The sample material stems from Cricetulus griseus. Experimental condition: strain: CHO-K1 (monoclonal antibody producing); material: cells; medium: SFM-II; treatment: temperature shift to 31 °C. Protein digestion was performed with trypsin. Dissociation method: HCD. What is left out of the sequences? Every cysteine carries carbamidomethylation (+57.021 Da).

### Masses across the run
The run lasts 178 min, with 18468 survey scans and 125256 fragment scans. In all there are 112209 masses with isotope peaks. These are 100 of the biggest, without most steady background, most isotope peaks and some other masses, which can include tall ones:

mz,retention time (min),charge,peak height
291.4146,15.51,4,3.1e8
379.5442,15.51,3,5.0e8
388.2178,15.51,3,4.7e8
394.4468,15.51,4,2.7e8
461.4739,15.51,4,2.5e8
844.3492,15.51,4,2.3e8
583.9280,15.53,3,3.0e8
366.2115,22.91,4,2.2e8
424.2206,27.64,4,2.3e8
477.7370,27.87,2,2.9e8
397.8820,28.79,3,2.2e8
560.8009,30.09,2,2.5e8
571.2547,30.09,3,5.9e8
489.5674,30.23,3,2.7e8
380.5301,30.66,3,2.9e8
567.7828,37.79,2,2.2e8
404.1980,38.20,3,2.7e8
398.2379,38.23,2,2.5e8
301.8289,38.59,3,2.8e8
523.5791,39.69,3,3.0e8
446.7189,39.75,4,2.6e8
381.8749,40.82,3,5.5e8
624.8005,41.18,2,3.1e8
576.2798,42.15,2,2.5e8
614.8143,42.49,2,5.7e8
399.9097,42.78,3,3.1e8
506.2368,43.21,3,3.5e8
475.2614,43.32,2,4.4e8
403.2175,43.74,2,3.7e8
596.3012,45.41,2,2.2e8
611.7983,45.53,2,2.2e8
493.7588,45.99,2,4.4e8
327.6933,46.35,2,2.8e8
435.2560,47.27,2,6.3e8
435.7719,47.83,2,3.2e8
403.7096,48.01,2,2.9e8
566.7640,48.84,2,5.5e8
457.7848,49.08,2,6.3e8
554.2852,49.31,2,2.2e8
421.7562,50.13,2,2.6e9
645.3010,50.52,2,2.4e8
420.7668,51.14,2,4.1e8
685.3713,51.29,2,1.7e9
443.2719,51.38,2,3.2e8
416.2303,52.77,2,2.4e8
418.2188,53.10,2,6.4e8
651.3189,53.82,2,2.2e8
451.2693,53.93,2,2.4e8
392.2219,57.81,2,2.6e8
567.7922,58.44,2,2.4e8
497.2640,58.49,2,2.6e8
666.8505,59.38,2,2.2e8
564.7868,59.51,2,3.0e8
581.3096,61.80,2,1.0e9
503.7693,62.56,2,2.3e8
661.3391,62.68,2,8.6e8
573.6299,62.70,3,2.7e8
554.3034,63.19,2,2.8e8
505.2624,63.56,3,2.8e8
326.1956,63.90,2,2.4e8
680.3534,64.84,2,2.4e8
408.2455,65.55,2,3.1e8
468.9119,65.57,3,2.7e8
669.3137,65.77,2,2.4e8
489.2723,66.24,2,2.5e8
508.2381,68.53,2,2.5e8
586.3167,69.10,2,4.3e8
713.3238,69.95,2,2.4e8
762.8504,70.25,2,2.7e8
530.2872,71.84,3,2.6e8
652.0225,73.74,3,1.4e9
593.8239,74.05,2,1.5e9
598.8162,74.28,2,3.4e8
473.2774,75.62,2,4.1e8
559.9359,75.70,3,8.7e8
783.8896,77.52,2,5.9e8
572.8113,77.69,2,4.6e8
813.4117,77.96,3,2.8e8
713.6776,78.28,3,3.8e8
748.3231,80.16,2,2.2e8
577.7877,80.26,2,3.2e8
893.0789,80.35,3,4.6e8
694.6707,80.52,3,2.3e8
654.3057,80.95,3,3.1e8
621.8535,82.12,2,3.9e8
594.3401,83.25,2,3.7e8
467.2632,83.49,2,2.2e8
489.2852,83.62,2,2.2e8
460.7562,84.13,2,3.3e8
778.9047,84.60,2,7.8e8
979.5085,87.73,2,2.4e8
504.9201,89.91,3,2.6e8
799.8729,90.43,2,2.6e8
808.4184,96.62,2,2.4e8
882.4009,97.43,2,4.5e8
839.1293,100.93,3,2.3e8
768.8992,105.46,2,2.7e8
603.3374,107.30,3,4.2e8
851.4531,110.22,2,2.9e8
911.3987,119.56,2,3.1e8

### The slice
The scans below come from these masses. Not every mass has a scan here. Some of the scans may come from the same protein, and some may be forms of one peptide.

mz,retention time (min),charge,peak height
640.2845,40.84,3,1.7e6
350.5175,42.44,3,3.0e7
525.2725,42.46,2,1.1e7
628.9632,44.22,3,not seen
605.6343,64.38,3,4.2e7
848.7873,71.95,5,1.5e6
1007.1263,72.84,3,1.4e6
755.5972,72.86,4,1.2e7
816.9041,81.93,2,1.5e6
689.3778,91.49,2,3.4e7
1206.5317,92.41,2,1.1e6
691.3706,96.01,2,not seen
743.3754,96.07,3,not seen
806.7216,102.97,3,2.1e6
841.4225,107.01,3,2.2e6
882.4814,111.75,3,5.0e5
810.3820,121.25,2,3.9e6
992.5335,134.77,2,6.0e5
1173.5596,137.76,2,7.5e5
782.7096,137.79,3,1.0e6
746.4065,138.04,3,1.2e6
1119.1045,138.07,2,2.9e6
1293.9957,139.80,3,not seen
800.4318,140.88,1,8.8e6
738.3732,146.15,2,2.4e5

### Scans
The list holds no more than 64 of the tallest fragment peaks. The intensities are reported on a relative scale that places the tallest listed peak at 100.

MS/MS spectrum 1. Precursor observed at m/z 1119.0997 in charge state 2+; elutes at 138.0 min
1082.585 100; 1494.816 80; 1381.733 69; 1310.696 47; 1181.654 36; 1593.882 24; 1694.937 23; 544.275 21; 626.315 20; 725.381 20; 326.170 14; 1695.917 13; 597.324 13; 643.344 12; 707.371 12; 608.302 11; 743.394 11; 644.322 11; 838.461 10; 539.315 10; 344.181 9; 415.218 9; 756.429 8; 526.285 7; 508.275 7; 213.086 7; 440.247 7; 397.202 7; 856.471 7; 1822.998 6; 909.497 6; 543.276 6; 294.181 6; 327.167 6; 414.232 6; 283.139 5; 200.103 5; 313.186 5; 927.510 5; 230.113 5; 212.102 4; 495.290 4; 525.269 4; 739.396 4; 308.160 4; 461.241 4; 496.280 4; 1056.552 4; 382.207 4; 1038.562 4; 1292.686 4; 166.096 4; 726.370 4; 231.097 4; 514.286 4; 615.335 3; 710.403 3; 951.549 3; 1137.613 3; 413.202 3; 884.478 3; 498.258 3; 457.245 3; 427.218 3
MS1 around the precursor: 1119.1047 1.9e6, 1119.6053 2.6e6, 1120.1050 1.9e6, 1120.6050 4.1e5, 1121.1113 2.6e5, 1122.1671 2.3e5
Sequence: ETLAQTVLAEVPTQLVSYFK [very high]
Ions assigned: y9 1082.585, y13 1494.816, y12 1381.733, y11 1310.696, y10 1181.654, y14 1593.882, y15 1694.937, y4 544.275, b6-H2O 626.315, b7-H2O 725.381, b3-H2O 326.170, y5 643.344, b7 743.394, b6 644.322, b8-H2O 838.461, int(PTQLV) 539.315, b3 344.181, b4 415.218, y6 756.429, b2-H2O 213.086, int(PTQL) 440.247, b4-H2O 397.202, b8 856.471, y16 1822.998, b9-H2O 909.497, b5 543.276, y2 294.181, int(PTQ) 327.167, int(TLAQ) 414.232, int(AQ) 200.103, int(LAQ) 313.186, b9 927.510, int(QT) 230.113, int(QT-H2O) 212.102, b5-H2O 525.269, y6-NH3 739.396, b10 1056.552, y11-H2O 1292.686, b7-NH3 726.370, b2 231.097, b11-H2O 1137.613, y7 884.478, y3 457.245, int(EVPT) 427.218

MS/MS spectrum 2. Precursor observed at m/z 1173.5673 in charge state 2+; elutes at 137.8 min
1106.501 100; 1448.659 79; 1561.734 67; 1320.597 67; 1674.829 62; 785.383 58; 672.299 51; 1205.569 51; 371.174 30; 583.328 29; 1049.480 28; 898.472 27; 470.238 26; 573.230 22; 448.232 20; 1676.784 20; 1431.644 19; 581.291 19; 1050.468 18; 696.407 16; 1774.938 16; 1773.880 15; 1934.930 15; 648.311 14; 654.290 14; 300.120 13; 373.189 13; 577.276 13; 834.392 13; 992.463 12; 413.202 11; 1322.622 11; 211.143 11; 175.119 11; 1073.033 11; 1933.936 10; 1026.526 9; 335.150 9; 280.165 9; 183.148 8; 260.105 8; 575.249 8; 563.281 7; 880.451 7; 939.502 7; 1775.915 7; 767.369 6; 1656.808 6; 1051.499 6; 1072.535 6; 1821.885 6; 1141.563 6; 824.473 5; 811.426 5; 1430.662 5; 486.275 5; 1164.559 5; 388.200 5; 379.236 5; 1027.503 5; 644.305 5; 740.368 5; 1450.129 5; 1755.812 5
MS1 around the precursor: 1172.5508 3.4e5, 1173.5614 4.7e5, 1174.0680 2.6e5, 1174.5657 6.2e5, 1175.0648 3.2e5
Sequence: SDPLCVLLQDVGGGTWAELCR [high]
Ions assigned: y10 1106.501, y13 1448.659, y14 1561.734, y12 1320.597, y15 1674.829, b7 785.383, b6 672.299, y11 1205.569, int(PLC) 371.174, int(PLCVL) 583.328, y9 1049.480, b8 898.472, int(PLCV) 470.238, b5 573.230, y3 448.232, y13-NH3 1431.644, int(PLCVLL) 696.407, y16 1773.880, y17+i 1934.930, y5 648.311, b6-H2O 654.290, b3 300.120, int(LCV) 373.189, y4 577.276, y6 834.392, y8 992.463, b4 413.202, int(PL) 211.143, y1 175.119, y19^2+i 1073.033, y17 1933.936, b9 1026.526, y2 335.150, int(PL-CO) 183.148, int(CV) 260.105, b8-H2O 880.451, b7-H2O 767.369, y15-H2O 1656.808, y19^2 1072.535, b10 1141.563, y13-H2O 1430.662, int(LCVL) 486.275, precursor-H2O^2 1164.559, a6 644.305

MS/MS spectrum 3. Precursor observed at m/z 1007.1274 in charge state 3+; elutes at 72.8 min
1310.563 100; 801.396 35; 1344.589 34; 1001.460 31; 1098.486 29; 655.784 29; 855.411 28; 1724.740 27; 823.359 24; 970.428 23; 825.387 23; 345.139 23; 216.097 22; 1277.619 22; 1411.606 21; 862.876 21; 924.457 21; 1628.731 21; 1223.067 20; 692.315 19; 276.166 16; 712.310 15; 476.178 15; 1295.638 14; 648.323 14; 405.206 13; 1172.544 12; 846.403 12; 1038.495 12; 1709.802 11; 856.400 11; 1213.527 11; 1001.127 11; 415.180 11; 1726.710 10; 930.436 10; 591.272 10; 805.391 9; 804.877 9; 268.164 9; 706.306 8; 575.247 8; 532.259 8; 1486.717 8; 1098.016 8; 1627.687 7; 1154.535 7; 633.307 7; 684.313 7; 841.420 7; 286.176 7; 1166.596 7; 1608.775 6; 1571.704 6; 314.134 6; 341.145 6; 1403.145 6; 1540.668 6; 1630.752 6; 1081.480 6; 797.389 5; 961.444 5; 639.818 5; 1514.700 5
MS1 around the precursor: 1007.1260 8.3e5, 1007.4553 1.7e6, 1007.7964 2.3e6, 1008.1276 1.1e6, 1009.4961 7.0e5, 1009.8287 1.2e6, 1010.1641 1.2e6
Sequence: SQEMVHLVNKEPSETPDQFMTADETR [very high]
Ions assigned: y11 1310.563, precursor-NH3^3 1001.460, y9 1098.486, y11^2 655.784, b15^2 855.411, y15 1724.740, y7 823.359, y8 970.428, b7 825.387, b3 345.139, b2 216.097, b11-H2O 1277.619, y12 1411.606, y15^2 862.876, b8 924.457, y21^2 1223.067, y6 692.315, y2 276.166, b6 712.310, b4 476.178, b11 1295.638, b11^2 648.323, y3 405.206, b15-H2O^2 846.403, b9 1038.495, b15 1709.802, y10 1213.527, precursor-H2O^3 1001.127, int(PSET) 415.180, y5 591.272, b14^2 804.877, y12^2 706.306, b5 575.247, y14 1627.687, y20^2 1154.535, a6 684.313, b10 1166.596, b14 1608.775, int(EPS) 314.134, int(PDQ) 341.145, y13 1540.668, b17^2 961.444, b11-NH3^2 639.818

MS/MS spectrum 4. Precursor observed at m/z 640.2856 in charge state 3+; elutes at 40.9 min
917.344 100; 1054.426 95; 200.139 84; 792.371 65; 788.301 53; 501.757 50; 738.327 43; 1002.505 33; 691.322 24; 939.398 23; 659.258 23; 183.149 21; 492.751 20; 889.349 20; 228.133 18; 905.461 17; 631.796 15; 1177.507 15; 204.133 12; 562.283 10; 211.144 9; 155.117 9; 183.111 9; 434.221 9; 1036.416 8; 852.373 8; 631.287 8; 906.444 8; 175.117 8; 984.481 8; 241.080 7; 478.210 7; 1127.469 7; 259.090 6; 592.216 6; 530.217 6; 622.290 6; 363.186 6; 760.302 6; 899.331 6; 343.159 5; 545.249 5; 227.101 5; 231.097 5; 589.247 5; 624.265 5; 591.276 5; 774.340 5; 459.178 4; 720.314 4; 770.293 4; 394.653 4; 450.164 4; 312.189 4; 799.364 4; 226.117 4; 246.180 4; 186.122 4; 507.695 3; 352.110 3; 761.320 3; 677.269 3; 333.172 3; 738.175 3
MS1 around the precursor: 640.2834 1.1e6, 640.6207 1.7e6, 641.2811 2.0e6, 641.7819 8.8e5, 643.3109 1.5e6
Sequence: DREEEEEPLTEQTEGK [very high]
Ions assigned: b7 917.344, y7 792.371, b6 788.301, y9^2 501.757, y9 1002.505, y6 691.322, b5 659.258, int(PL-CO) 183.149, y9-H2O^2 492.751, a7 889.349, y8 905.461, y2 204.133, y5 562.283, int(PL) 211.144, y4 434.221, y9-H2O 984.481, int(EE-H2O) 241.080, b9 1127.469, int(EE) 259.090, b4 530.217, y11-NH3^2 622.290, a6 760.302, b7-H2O 899.331, y5-NH3 545.249, int(EP) 227.101, int(TE) 231.097, b7^2 459.178, b6-H2O 770.293, b6^2 394.653, b7-H2O^2 450.164, int(PLT) 312.189, y2-H2O 186.122, b8^2 507.695, y3 333.172
Probably mixed in: NIDSNPYDTDK, 2+, precursor 641.28. Ions: b2 228.133, b3 343.159, y3 363.186, y4 478.210, y6 738.327, y7 852.373, y8 939.398, y9 1054.426

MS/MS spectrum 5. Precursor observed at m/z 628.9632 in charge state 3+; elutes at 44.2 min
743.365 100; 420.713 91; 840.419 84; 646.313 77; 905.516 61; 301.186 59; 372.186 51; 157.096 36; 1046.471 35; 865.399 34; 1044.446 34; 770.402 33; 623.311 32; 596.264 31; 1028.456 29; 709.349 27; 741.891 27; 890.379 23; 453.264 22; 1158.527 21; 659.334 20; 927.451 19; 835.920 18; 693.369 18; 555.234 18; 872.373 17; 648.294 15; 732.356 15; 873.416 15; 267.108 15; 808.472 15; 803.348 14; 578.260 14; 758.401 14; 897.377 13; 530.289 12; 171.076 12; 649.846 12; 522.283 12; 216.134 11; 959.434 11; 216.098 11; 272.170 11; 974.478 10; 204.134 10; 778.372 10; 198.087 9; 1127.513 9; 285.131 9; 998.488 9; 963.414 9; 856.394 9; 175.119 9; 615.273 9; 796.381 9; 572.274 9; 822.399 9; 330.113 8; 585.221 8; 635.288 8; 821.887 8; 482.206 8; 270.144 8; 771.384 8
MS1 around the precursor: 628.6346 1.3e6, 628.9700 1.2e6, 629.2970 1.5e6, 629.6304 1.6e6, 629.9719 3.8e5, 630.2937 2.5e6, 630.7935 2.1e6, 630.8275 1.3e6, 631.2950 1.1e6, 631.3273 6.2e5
Sequence: (-17.03)-QSM(+15.99)GPSGQAHPPPQTLPR [high]
Ions assigned: y8 905.516, y15^2 770.402, y14^2 741.891, y8^2 453.264, y13^2 693.369, y7 808.472, a2 171.076, y12^2 649.846, y2 272.170, y1 175.119
Probably mixed in: HEVTEISNTDVETQPGK, 3+, precursor 628.63. Ions: y2 204.134, b2 267.108, y3 301.186, y5 530.289, b5 596.264, y6 659.334, b6 709.349, y7 758.401, b7 796.381, y9 974.478

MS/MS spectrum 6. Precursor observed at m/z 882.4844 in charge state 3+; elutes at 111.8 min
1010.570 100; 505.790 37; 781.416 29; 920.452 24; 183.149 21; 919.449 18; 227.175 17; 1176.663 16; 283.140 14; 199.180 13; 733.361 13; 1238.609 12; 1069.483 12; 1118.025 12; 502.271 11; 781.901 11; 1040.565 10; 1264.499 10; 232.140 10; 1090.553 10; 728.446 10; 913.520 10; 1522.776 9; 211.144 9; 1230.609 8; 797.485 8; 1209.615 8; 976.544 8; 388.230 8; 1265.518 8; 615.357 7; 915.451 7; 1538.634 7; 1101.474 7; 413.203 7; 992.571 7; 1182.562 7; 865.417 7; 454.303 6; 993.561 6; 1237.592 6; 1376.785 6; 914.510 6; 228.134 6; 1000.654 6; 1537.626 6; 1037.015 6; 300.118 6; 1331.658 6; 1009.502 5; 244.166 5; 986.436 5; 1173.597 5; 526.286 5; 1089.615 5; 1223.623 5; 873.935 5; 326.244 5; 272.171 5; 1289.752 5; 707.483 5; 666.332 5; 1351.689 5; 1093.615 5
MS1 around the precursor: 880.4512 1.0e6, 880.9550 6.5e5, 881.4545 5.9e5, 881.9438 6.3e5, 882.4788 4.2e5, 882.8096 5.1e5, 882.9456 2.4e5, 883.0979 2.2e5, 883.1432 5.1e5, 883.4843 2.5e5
Sequence: LLVQPIQEATGQEDIPGQLINGVGR [high]
Ions assigned: y10 1010.570, y10^2 505.790, b2 227.175, int(PGQ) 283.140, a2 199.180, y5 502.271, y2 232.140, y7 728.446, y9 913.520, b14 1522.776, y4 388.230, y6 615.357, b9 992.571, b4 454.303, b3 326.244, b10 1093.615
Probably mixed in: EAPIYELTSYFTGSECPSLAGKPK, 3+, precursor 882.43. Ions: y2 244.166, y8 797.485, y11 1173.597, y12 1230.609, y13 1331.658

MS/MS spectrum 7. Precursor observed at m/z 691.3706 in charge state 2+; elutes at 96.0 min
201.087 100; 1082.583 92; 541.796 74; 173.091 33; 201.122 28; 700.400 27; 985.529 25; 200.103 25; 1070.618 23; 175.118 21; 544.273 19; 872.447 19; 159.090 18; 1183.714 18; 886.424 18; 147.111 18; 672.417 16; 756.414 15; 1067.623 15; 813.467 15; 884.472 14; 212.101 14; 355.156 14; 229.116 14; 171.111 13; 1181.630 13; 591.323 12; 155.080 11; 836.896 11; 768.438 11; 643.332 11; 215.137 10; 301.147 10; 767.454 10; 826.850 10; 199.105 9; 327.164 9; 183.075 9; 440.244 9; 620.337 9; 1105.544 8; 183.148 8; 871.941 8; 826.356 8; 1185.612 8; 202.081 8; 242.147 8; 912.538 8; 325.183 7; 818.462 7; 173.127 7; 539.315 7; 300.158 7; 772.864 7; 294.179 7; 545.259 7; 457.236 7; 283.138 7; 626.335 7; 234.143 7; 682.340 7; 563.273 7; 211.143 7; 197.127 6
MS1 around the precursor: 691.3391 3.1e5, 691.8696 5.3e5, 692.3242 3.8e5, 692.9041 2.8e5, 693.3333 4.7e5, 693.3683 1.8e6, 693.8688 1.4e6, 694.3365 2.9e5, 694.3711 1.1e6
Compared with scan 1, the neutral mass is about 855.46 Da lighter. Recurring here: that scan's y2, y3, y4, y5, y6, y7, y9 and y10.
Sequence: AEVPTQLVSYFK [very high]
Ions assigned: b2 201.087, y9 1082.583, y9^2 541.796, a2 173.091, int(EV-CO) 201.122, y8 985.529, y4 544.273, y1 147.111, y6 756.414, y7 884.472, int(EV) 229.116, int(PT-CO) 171.111, y10 1181.630, y10^2 591.323, y5 643.332, int(PT) 199.105, int(PTQ) 327.164, b2-H2O 183.075, int(PTQL) 440.244, int(QL) 242.147, int(PTQLV) 539.315, b3 300.158, y2 294.179, y3 457.236, int(VP) 197.127

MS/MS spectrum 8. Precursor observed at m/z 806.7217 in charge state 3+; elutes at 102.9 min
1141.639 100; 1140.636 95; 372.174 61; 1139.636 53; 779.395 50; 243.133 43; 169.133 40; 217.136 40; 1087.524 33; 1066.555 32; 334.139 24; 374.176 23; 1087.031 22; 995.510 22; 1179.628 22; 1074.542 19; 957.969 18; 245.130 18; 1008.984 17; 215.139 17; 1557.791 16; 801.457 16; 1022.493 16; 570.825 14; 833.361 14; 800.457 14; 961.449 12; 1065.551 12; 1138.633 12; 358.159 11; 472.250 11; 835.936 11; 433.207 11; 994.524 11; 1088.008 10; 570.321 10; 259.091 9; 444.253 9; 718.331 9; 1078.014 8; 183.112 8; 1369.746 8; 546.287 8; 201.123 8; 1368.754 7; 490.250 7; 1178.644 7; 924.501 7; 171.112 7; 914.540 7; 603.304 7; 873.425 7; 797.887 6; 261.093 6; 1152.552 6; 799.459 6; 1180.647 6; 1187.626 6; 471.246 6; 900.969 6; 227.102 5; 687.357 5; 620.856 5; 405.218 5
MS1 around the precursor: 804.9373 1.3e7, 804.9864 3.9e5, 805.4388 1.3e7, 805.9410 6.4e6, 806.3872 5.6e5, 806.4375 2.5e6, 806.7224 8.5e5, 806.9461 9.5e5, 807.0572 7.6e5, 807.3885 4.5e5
Sequence: not identified
Some peaks fit a peptide that may have been co-isolated: LMEEDELPSWIIKDDAEVER, 3+, precursor 806.39. Ions: b2 245.130, b3 374.176, y7 833.361, y9 1074.542, y10 1187.626, y13 1557.791

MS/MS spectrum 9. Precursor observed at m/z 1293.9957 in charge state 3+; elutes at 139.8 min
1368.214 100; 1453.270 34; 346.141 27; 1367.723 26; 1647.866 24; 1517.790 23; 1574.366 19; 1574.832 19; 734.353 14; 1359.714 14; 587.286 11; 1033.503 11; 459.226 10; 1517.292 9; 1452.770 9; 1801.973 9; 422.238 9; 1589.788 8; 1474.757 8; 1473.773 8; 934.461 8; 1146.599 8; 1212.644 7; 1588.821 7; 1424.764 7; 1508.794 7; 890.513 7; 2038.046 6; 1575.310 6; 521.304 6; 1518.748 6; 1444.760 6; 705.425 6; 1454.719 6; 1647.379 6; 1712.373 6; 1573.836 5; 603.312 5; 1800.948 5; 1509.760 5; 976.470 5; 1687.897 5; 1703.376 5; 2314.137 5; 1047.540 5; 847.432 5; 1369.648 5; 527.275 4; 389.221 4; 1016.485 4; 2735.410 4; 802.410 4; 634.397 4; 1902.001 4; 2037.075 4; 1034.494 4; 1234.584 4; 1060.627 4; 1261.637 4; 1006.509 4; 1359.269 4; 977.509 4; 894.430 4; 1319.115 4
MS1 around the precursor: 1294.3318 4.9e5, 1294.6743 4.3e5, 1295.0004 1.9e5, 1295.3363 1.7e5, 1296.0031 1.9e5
Sequence: MDVLQFLEGIPVDESAVHVLVDNNGQGLGQALVQFK [very high]
Ions assigned: b3 346.141, y26^2 1367.723, y29^2+i 1517.790, b6 734.353, y13 1359.714, b5 587.286, b9 1033.503, b4 459.226, y29^2 1517.292, y28^2 1452.770, y3 422.238, y14 1473.773, b10 1146.599, y15 1588.821, y29-NH3^2 1508.794, y8 890.513, y4 521.304, y6 705.425, y31^2 1647.379, y30^2 1573.836, y17 1800.948, b8 976.470, y16 1687.897, b7 847.432, int(LQF) 389.221, b9-NH3 1016.485, y5 634.397, y19 2037.075, y10 1060.627

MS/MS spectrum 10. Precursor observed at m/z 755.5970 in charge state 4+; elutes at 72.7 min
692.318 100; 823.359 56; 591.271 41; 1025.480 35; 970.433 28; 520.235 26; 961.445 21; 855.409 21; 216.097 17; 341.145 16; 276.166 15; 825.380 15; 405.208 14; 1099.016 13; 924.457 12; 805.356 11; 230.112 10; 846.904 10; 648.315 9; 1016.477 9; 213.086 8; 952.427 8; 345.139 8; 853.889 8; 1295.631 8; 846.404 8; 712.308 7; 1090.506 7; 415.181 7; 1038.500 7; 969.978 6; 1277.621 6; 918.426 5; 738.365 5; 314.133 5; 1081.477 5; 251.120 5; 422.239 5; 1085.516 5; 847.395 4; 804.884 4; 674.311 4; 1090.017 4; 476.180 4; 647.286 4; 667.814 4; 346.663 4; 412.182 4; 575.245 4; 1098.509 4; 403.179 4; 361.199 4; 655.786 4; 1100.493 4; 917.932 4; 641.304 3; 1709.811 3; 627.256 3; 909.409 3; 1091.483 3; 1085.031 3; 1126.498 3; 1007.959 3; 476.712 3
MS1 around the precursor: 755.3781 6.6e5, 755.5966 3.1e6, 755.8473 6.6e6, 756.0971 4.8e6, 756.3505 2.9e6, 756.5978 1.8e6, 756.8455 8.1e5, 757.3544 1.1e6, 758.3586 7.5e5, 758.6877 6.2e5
Same neutral mass as scan 3, in a different charge state and at about the same time. The peaks in common include scan 3's b17^2, y2, y3, y5, y6, y7, y8 and y11^2.
Sequence: SQEMVHLVNKEPSETPDQFMTADETR [very high]
Ions assigned: y6 692.318, y7 823.359, y5 591.271, b18^2 1025.480, y8 970.433, y4 520.235, b17^2 961.445, b15^2 855.409, b2 216.097, int(PDQ) 341.145, y2 276.166, y3 405.208, b19^2 1099.016, b8 924.457, y7-H2O 805.356, b15-NH3^2 846.904, b18-H2O^2 1016.477, int(PD) 213.086, b3 345.139, b11 1295.631, b15-H2O^2 846.404, b6 712.308, b19-NH3^2 1090.506, int(PSET) 415.181, b9 1038.500, b11-H2O 1277.621, int(EPS) 314.133, b14^2 804.884, y6-H2O 674.311, b4 476.180, y6^2 346.663, y7^2 412.182, b5 575.245, y7-H2O^2 403.179, y11^2 655.786, b17^3 641.304, b15 1709.811, int(PSETPD) 627.256, y8-H2O^2 476.712

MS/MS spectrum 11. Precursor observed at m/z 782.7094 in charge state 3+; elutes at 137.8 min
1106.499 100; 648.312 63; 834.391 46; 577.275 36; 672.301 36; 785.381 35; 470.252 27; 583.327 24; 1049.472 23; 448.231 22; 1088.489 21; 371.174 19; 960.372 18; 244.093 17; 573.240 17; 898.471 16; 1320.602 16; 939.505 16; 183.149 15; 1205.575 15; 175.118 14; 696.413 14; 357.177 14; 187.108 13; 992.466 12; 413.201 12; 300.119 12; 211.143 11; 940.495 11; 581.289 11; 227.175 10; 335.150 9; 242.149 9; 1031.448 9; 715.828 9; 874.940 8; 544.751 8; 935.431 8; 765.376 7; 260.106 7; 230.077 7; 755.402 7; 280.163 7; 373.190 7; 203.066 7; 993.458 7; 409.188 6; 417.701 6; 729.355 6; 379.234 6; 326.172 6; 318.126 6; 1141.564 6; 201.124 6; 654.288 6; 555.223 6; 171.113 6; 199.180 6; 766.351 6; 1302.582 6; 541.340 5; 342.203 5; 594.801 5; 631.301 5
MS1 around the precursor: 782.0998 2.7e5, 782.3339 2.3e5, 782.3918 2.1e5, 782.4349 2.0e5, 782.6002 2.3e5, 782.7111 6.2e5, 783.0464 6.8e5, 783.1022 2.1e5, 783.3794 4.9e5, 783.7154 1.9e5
Same neutral mass as scan 2, in a different charge state and at about the same time. Shared peaks include scan 2's y4, y5, y6, y8, y9, y10, y11 and y12.
Sequence: SDPLCVLLQDVGGGTWAELCR [very high]
Ions assigned: y10 1106.499, y5 648.312, y6 834.391, y4 577.275, b6 672.301, b7 785.381, int(PLCVL) 583.327, y9 1049.472, y3 448.231, y10-H2O 1088.489, int(PLC) 371.174, int(QD) 244.093, b5 573.240, b8 898.471, y12 1320.602, int(PL-CO) 183.149, y11 1205.575, y1 175.118, int(PLCVLL) 696.413, int(LQD) 357.177, y8 992.466, b4 413.201, b3 300.119, int(PL) 211.143, int(LL) 227.175, y2 335.150, int(LQ) 242.149, y13-H2O^2 715.828, y10-H2O^2 544.751, y7 935.431, int(CV) 260.106, int(LCV) 373.190, b2 203.066, y6-NH3^2 409.188, y6^2 417.701, int(DPL) 326.172, y2-NH3 318.126, b10 1141.564, b6-H2O 654.288, b5-H2O 555.223, int(LL-CO) 199.180, y12-H2O 1302.582

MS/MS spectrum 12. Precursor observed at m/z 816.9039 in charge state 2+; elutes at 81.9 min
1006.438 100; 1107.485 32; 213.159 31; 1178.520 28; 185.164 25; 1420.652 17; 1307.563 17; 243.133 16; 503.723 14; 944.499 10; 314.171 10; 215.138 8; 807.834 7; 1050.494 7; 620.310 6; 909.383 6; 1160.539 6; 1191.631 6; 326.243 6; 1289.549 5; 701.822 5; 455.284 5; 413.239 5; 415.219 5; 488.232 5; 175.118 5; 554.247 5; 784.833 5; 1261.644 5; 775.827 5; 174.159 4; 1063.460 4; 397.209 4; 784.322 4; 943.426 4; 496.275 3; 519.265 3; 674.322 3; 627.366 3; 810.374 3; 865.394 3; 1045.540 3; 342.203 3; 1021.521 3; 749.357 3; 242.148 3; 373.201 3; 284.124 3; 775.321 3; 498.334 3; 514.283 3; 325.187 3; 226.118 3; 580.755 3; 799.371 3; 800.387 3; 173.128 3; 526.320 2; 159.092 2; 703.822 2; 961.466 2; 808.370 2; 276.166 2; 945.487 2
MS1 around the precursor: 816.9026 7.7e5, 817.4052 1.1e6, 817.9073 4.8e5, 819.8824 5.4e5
Sequence: LVLEATPCETGWTR [very high]
Ions assigned: y8 1006.438, y9 1107.485, b2 213.159, y10 1178.520, a2 185.164, y12 1420.652, y11 1307.563, int(LE) 243.133, y8^2 503.723, int(LEA) 314.171, int(LE-CO) 215.138, y5 620.310, y7 909.383, b3 326.243, y11-H2O 1289.549, y12-H2O^2 701.822, b4 455.284, int(VLEA) 413.239, int(LEAT) 415.219, y1 175.118, y9^2 554.247, y4 519.265, b6 627.366, int(VLE) 342.203, y6 749.357, y10-H2O^2 580.755, b5 526.320, immonium W 159.092, y2 276.166

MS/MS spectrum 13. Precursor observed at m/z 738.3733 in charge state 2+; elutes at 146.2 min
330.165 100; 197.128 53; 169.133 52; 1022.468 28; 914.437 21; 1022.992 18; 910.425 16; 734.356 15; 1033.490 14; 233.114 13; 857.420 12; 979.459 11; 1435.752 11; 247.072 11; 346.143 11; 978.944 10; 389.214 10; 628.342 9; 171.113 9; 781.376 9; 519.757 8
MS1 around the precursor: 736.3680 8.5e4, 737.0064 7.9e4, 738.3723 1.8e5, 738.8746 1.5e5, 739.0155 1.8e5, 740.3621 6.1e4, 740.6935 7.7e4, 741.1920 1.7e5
Compared with scan 9, this peptide measures about 2404.23 Da lighter. The peaks in common include that scan's b3, b6 and b9.
Sequence: MDVLQFLEGIPVD [very high]
Ions assigned: y3 330.165, b6 734.356, b9 1033.490, y2 233.114, b2 247.072, b3 346.143

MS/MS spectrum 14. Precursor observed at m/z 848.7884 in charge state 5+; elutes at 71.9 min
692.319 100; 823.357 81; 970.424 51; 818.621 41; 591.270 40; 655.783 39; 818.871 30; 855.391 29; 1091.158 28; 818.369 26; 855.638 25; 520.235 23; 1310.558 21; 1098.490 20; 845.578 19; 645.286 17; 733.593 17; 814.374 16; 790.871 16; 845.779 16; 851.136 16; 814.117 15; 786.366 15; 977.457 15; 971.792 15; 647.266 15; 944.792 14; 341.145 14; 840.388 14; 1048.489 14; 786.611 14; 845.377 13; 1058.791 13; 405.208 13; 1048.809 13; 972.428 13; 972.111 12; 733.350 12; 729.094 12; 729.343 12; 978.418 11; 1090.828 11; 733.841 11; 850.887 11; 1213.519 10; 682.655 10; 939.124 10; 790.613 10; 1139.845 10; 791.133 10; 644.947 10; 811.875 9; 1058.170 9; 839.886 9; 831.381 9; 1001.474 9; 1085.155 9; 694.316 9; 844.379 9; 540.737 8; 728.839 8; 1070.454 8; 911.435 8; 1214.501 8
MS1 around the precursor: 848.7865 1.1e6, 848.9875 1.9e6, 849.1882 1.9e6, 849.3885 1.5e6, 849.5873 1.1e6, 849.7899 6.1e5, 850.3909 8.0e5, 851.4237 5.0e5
Sequence: KPS(+79.97)ELNGEASKSQEMVHLVNKEPSETPDQFMTADETR [very low]; or KPSELNGEAS(+79.97)KSQEMVHLVNKEPSETPDQFMTADETR [very low]; or KPSELNGEASKSQEMVHLVNKEPS(+79.97)ETPDQFMTADETR [very low]; or KPSELNGEASKS(+79.97)QEMVHLVNKEPSETPDQFMTADETR [very low]
Ions assigned, assuming the first: y6 692.319, y7 823.357, y8 970.424, y5 591.270, y11^2 655.783, b29^3+i 1091.158, y4 520.235, y11 1310.558, y9 1098.490, precursor-NH3^5+i 845.578, b17^3+i 645.286, precursor-NH3^5+2i 845.779, b26^3 977.457, y11-NH3^2 647.266, int(PDQ) 341.145, precursor-NH3^5 845.377, y3 405.208, b29^3 1090.828, y10 1213.519, b18^3 682.655, b30^3 1139.845, b17^3 644.947, y9-H2O^2 540.737

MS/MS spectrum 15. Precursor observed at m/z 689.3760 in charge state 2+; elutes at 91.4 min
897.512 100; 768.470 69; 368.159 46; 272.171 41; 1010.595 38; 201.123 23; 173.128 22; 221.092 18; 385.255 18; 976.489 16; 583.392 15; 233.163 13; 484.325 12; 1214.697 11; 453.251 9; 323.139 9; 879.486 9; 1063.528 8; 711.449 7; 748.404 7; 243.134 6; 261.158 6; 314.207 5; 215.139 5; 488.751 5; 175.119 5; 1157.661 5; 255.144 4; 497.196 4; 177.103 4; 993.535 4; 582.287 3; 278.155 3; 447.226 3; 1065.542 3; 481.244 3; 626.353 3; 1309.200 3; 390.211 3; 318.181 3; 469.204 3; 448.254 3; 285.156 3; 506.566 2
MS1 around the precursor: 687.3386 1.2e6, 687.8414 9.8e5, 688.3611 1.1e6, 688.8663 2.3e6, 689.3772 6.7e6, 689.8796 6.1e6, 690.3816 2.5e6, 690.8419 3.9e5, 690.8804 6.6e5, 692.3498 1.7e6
Sequence: YGFIEGQVVIPR [very high]
Ions assigned: y8 897.512, y7 768.470, b3 368.159, y2 272.171, y9 1010.595, b2 221.092, y3 385.255, y5 583.392, int(FI-CO) 233.163, y4 484.325, y11 1214.697, a4 453.251, y6 711.449, int(IE) 243.134, int(FI) 261.158, int(IE-CO) 215.139, y1 175.119, y10 1157.661, y2-NH3 255.144, int(GFIE) 447.226, b4 481.244, int(GFI) 318.181, int(GQV) 285.156

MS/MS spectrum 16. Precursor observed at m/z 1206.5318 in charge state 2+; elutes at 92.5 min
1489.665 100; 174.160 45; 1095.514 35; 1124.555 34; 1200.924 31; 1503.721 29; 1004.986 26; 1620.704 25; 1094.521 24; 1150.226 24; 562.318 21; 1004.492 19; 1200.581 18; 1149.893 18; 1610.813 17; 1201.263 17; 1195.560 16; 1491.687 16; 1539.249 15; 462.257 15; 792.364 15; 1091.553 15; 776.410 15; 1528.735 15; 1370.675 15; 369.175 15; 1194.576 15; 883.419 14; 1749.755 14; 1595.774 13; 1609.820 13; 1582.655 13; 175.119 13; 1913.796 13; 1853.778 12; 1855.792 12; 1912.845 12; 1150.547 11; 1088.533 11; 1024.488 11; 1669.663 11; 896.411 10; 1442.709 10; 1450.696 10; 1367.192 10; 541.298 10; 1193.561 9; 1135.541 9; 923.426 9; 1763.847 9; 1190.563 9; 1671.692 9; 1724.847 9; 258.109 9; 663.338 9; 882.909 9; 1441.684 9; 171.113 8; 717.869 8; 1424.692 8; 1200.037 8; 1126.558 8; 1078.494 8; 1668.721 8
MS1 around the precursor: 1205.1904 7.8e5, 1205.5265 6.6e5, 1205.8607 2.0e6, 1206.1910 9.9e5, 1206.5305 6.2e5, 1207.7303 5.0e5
Sequence: LDLSAYEMPSEDENQEVSVEK [high]
Ions assigned: y13 1489.665, y14 1620.704, y4 462.257, b7 792.364, y15 1749.755, y16 1912.845, b8 923.426, b6 663.338

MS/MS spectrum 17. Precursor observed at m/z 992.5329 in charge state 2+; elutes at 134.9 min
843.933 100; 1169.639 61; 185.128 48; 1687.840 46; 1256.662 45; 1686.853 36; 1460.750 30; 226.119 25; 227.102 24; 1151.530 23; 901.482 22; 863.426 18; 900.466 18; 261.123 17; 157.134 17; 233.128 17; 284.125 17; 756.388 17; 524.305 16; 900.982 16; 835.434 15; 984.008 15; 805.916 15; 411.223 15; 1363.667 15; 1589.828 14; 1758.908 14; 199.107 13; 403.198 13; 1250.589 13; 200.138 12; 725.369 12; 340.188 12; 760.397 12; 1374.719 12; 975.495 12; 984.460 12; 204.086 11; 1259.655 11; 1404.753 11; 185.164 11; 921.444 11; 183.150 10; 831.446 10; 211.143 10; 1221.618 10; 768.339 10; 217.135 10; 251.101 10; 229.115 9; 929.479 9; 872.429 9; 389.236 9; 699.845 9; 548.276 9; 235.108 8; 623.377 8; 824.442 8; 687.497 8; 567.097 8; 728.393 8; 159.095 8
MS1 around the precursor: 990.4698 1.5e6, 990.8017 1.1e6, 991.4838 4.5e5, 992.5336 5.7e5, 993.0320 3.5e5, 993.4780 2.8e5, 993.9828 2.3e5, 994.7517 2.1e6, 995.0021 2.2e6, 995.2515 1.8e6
Sequence: IALPEGFSPIQALEELEK [very high]
Ions assigned: y15^2 843.933, y10 1169.639, b2 185.128, y11 1256.662, y15 1686.853, y13 1460.750, int(PE) 227.102, y16^2 900.466, a2 157.134, int(PEG) 284.125, b5 524.305, y15-NH3^2 835.434, precursor-NH3^2 984.008, int(ALPE) 411.223, y14 1589.828, int(PE-CO) 199.107, int(LPE) 340.188, y6 760.397, int(LP-CO) 183.150, y7 831.446, int(LP) 211.143, y3 389.236, int(FS) 235.108, b7 728.393

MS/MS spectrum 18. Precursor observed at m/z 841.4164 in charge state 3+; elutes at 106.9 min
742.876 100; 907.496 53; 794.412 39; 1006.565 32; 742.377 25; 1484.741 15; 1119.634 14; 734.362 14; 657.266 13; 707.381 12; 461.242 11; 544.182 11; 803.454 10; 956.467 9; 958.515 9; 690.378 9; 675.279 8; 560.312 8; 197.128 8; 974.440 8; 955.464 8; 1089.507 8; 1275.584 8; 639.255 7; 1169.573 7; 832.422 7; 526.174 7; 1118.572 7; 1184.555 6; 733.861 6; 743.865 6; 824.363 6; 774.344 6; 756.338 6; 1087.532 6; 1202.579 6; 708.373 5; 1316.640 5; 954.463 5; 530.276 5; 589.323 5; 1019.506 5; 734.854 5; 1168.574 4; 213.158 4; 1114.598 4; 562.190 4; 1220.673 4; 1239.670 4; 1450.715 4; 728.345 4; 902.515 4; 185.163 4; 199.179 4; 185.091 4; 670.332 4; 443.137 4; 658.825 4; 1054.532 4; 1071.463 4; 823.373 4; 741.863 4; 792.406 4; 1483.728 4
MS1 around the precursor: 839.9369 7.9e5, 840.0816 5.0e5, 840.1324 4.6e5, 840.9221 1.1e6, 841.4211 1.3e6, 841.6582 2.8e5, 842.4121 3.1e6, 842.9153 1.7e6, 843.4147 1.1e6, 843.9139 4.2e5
Sequence: SASDPIHTFDLYGSEVITGTVANK [high]
Ions assigned: y8 803.454, y7 690.378, y11 1118.572, b11 1184.555, y6 589.323, y9 902.515, b10 1071.463
Probably mixed in: ETDDTLVLSFVGQTR, 2+, precursor 840.92. Ions: y4 461.242, y5 560.312, b5 562.190, b6 675.279, y6 707.381, b7 774.344, y7 794.412, y8 907.496, y9 1006.565, y10 1119.634

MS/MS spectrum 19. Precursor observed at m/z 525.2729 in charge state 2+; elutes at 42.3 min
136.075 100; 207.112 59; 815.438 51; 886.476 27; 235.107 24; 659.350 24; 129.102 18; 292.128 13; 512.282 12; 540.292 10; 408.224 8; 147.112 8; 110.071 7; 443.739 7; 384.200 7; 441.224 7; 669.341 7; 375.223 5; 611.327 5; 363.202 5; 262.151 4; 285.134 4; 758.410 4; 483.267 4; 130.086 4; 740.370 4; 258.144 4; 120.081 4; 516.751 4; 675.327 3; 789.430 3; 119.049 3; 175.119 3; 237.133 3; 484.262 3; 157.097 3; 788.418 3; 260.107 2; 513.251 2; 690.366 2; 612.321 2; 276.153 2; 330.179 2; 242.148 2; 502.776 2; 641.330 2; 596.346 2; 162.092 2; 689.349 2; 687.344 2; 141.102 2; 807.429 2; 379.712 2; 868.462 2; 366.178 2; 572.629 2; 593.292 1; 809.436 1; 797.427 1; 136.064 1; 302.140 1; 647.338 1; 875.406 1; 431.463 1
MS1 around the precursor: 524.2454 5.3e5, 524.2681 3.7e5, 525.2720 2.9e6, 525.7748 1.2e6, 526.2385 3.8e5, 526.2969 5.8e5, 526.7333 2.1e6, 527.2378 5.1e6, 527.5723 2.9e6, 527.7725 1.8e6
Sequence: YAGVFHVEK [very high]
Ions assigned: immonium Y 136.075, a2 207.112, y7 815.438, y8 886.476, b2 235.107, y5 659.350, y1-H2O 129.102, b3 292.128, y4 512.282, y7^2 408.224, y1 147.112, immonium H 110.071, y8^2 443.739, int(VFH) 384.200, int(GVFH) 441.224, y3 375.223, int(FH) 285.134, y6 758.410, int(VFHV) 483.267, y1-NH3 130.086, y2-H2O 258.144, immonium F 120.081, b6 675.327, int(HV) 237.133, int(GV) 157.097, y2 276.153, y5^2 330.179, y6^2 379.712, y8-H2O 868.462, int(HVE) 366.178, y7-H2O 797.427

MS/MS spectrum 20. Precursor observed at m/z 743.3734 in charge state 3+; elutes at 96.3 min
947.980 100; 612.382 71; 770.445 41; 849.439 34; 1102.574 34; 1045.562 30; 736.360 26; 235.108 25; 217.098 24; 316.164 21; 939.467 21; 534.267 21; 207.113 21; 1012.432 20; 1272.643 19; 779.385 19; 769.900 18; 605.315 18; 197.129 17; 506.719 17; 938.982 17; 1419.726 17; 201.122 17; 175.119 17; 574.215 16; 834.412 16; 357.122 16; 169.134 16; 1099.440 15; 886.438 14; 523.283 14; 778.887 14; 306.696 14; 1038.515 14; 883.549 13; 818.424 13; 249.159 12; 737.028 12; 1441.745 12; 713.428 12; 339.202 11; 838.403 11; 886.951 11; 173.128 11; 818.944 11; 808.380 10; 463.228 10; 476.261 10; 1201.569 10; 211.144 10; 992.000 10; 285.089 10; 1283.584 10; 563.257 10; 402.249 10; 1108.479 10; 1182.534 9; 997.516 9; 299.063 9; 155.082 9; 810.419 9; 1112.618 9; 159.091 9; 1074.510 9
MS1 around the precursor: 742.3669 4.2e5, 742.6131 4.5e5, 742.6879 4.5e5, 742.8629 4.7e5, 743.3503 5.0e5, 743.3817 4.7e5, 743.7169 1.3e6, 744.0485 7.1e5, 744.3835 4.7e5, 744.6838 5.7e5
Sequence: FSVPLQHFCGGDLGTPIQVR [high]
Ions assigned: y17^2 947.980, y5 612.382, y7 770.445, b2 235.108, b2-H2O 217.098, b3-H2O 316.164, b8-NH3 939.467, a2 207.113, y12 1272.643, y14^2+i 779.385, int(VP) 197.129, y17-H2O^2 938.982, y13 1419.726, y1 175.119, y15-NH3^2 834.412, int(VP-CO) 169.134, y14^2 778.887, y5^2 306.696, y8 883.549, y6 713.428, int(PLQ) 339.202, int(PLQH) 476.261, int(PL) 211.144, y3 402.249, y18^2 997.516, y11 1112.618
Probably mixed in: QMNMSPPPGNAGPVIMSLEEK, 3+, precursor 743.02. Ions: y5 605.315, y6 736.360, y7 849.439, y9 1045.562, y14 1441.745

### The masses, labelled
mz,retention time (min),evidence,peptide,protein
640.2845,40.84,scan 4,DREEEEEPLTEQTEGK,Wdr81
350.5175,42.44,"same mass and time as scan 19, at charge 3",YAGVFHVEK,CD44
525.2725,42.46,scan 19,YAGVFHVEK,CD44
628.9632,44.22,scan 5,(-17.03)-QSM(+15.99)GPSGQAHPPPQTLPR,Copine-1 (A0A9J7H1G1)
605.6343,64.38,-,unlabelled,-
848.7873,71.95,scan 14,KPS(+79.97)ELNGEASKSQEMVHLVNKEPSETPDQFMTADETR (only a guess),"CD44, if the peptide is right"
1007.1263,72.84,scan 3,SQEMVHLVNKEPSETPDQFMTADETR,CD44
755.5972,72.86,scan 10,SQEMVHLVNKEPSETPDQFMTADETR,CD44
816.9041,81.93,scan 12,LVLEATPCETGWTR,Wdr81
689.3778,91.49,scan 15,YGFIEGQVVIPR,a variant or close relative of CD44
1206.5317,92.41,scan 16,LDLSAYEMPSEDENQEVSVEK,Wdr81
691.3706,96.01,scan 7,AEVPTQLVSYFK,Copine-1 (A0A9J7H1G1)
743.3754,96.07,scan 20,FSVPLQHFCGGDLGTPIQVR,Copine-1 (A0A9J7H1G1)
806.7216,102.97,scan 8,unlabelled,-
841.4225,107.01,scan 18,SASDPIHTFDLYGSEVITGTVANK,Wdr81
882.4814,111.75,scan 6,LLVQPIQEATGQEDIPGQLINGVGR,Wdr81
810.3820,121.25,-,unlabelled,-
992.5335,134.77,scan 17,IALPEGFSPIQALEELEK,Wdr81
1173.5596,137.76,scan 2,SDPLCVLLQDVGGGTWAELCR,Copine-1 (A0A9J7H1G1)
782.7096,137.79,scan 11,SDPLCVLLQDVGGGTWAELCR,Copine-1 (A0A9J7H1G1)
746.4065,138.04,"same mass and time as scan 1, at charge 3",ETLAQTVLAEVPTQLVSYFK,Copine-1 (A0A9J7H1G1)
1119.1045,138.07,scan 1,ETLAQTVLAEVPTQLVSYFK,Copine-1 (A0A9J7H1G1)
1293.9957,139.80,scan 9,MDVLQFLEGIPVDESAVHVLVDNNGQGLGQALVQFK,Copine-1 (A0A9J7H1G1)
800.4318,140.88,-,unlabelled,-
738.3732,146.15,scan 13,MDVLQFLEGIPVD,Copine-1 (A0A9J7H1G1)

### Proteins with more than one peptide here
- Scans 1, 2, 5, 7, 9, 11, 13 and 20: 7 peptides of Copine-1 (LOC100756430, A0A9J7H1G1). These scans cover residues 393-410, 558-593, 952-972, 1118-1137 and 1421-1440 of its 1463 residues.
- Scans 3, 10, 15 and 19: 3 peptides of CD44 antigen (CD44, P20944) or of its close relatives. Scan 14 may belong here too.
- Scans 4, 6, 12, 16, 17 and 18: 6 peptides of WD repeat-containing protein 81 (Wdr81, A0A9J7GD94). These scans cover residues 299-319, 606-644, 715-732, 1195-1210 and 1871-1894 of its 1945 residues.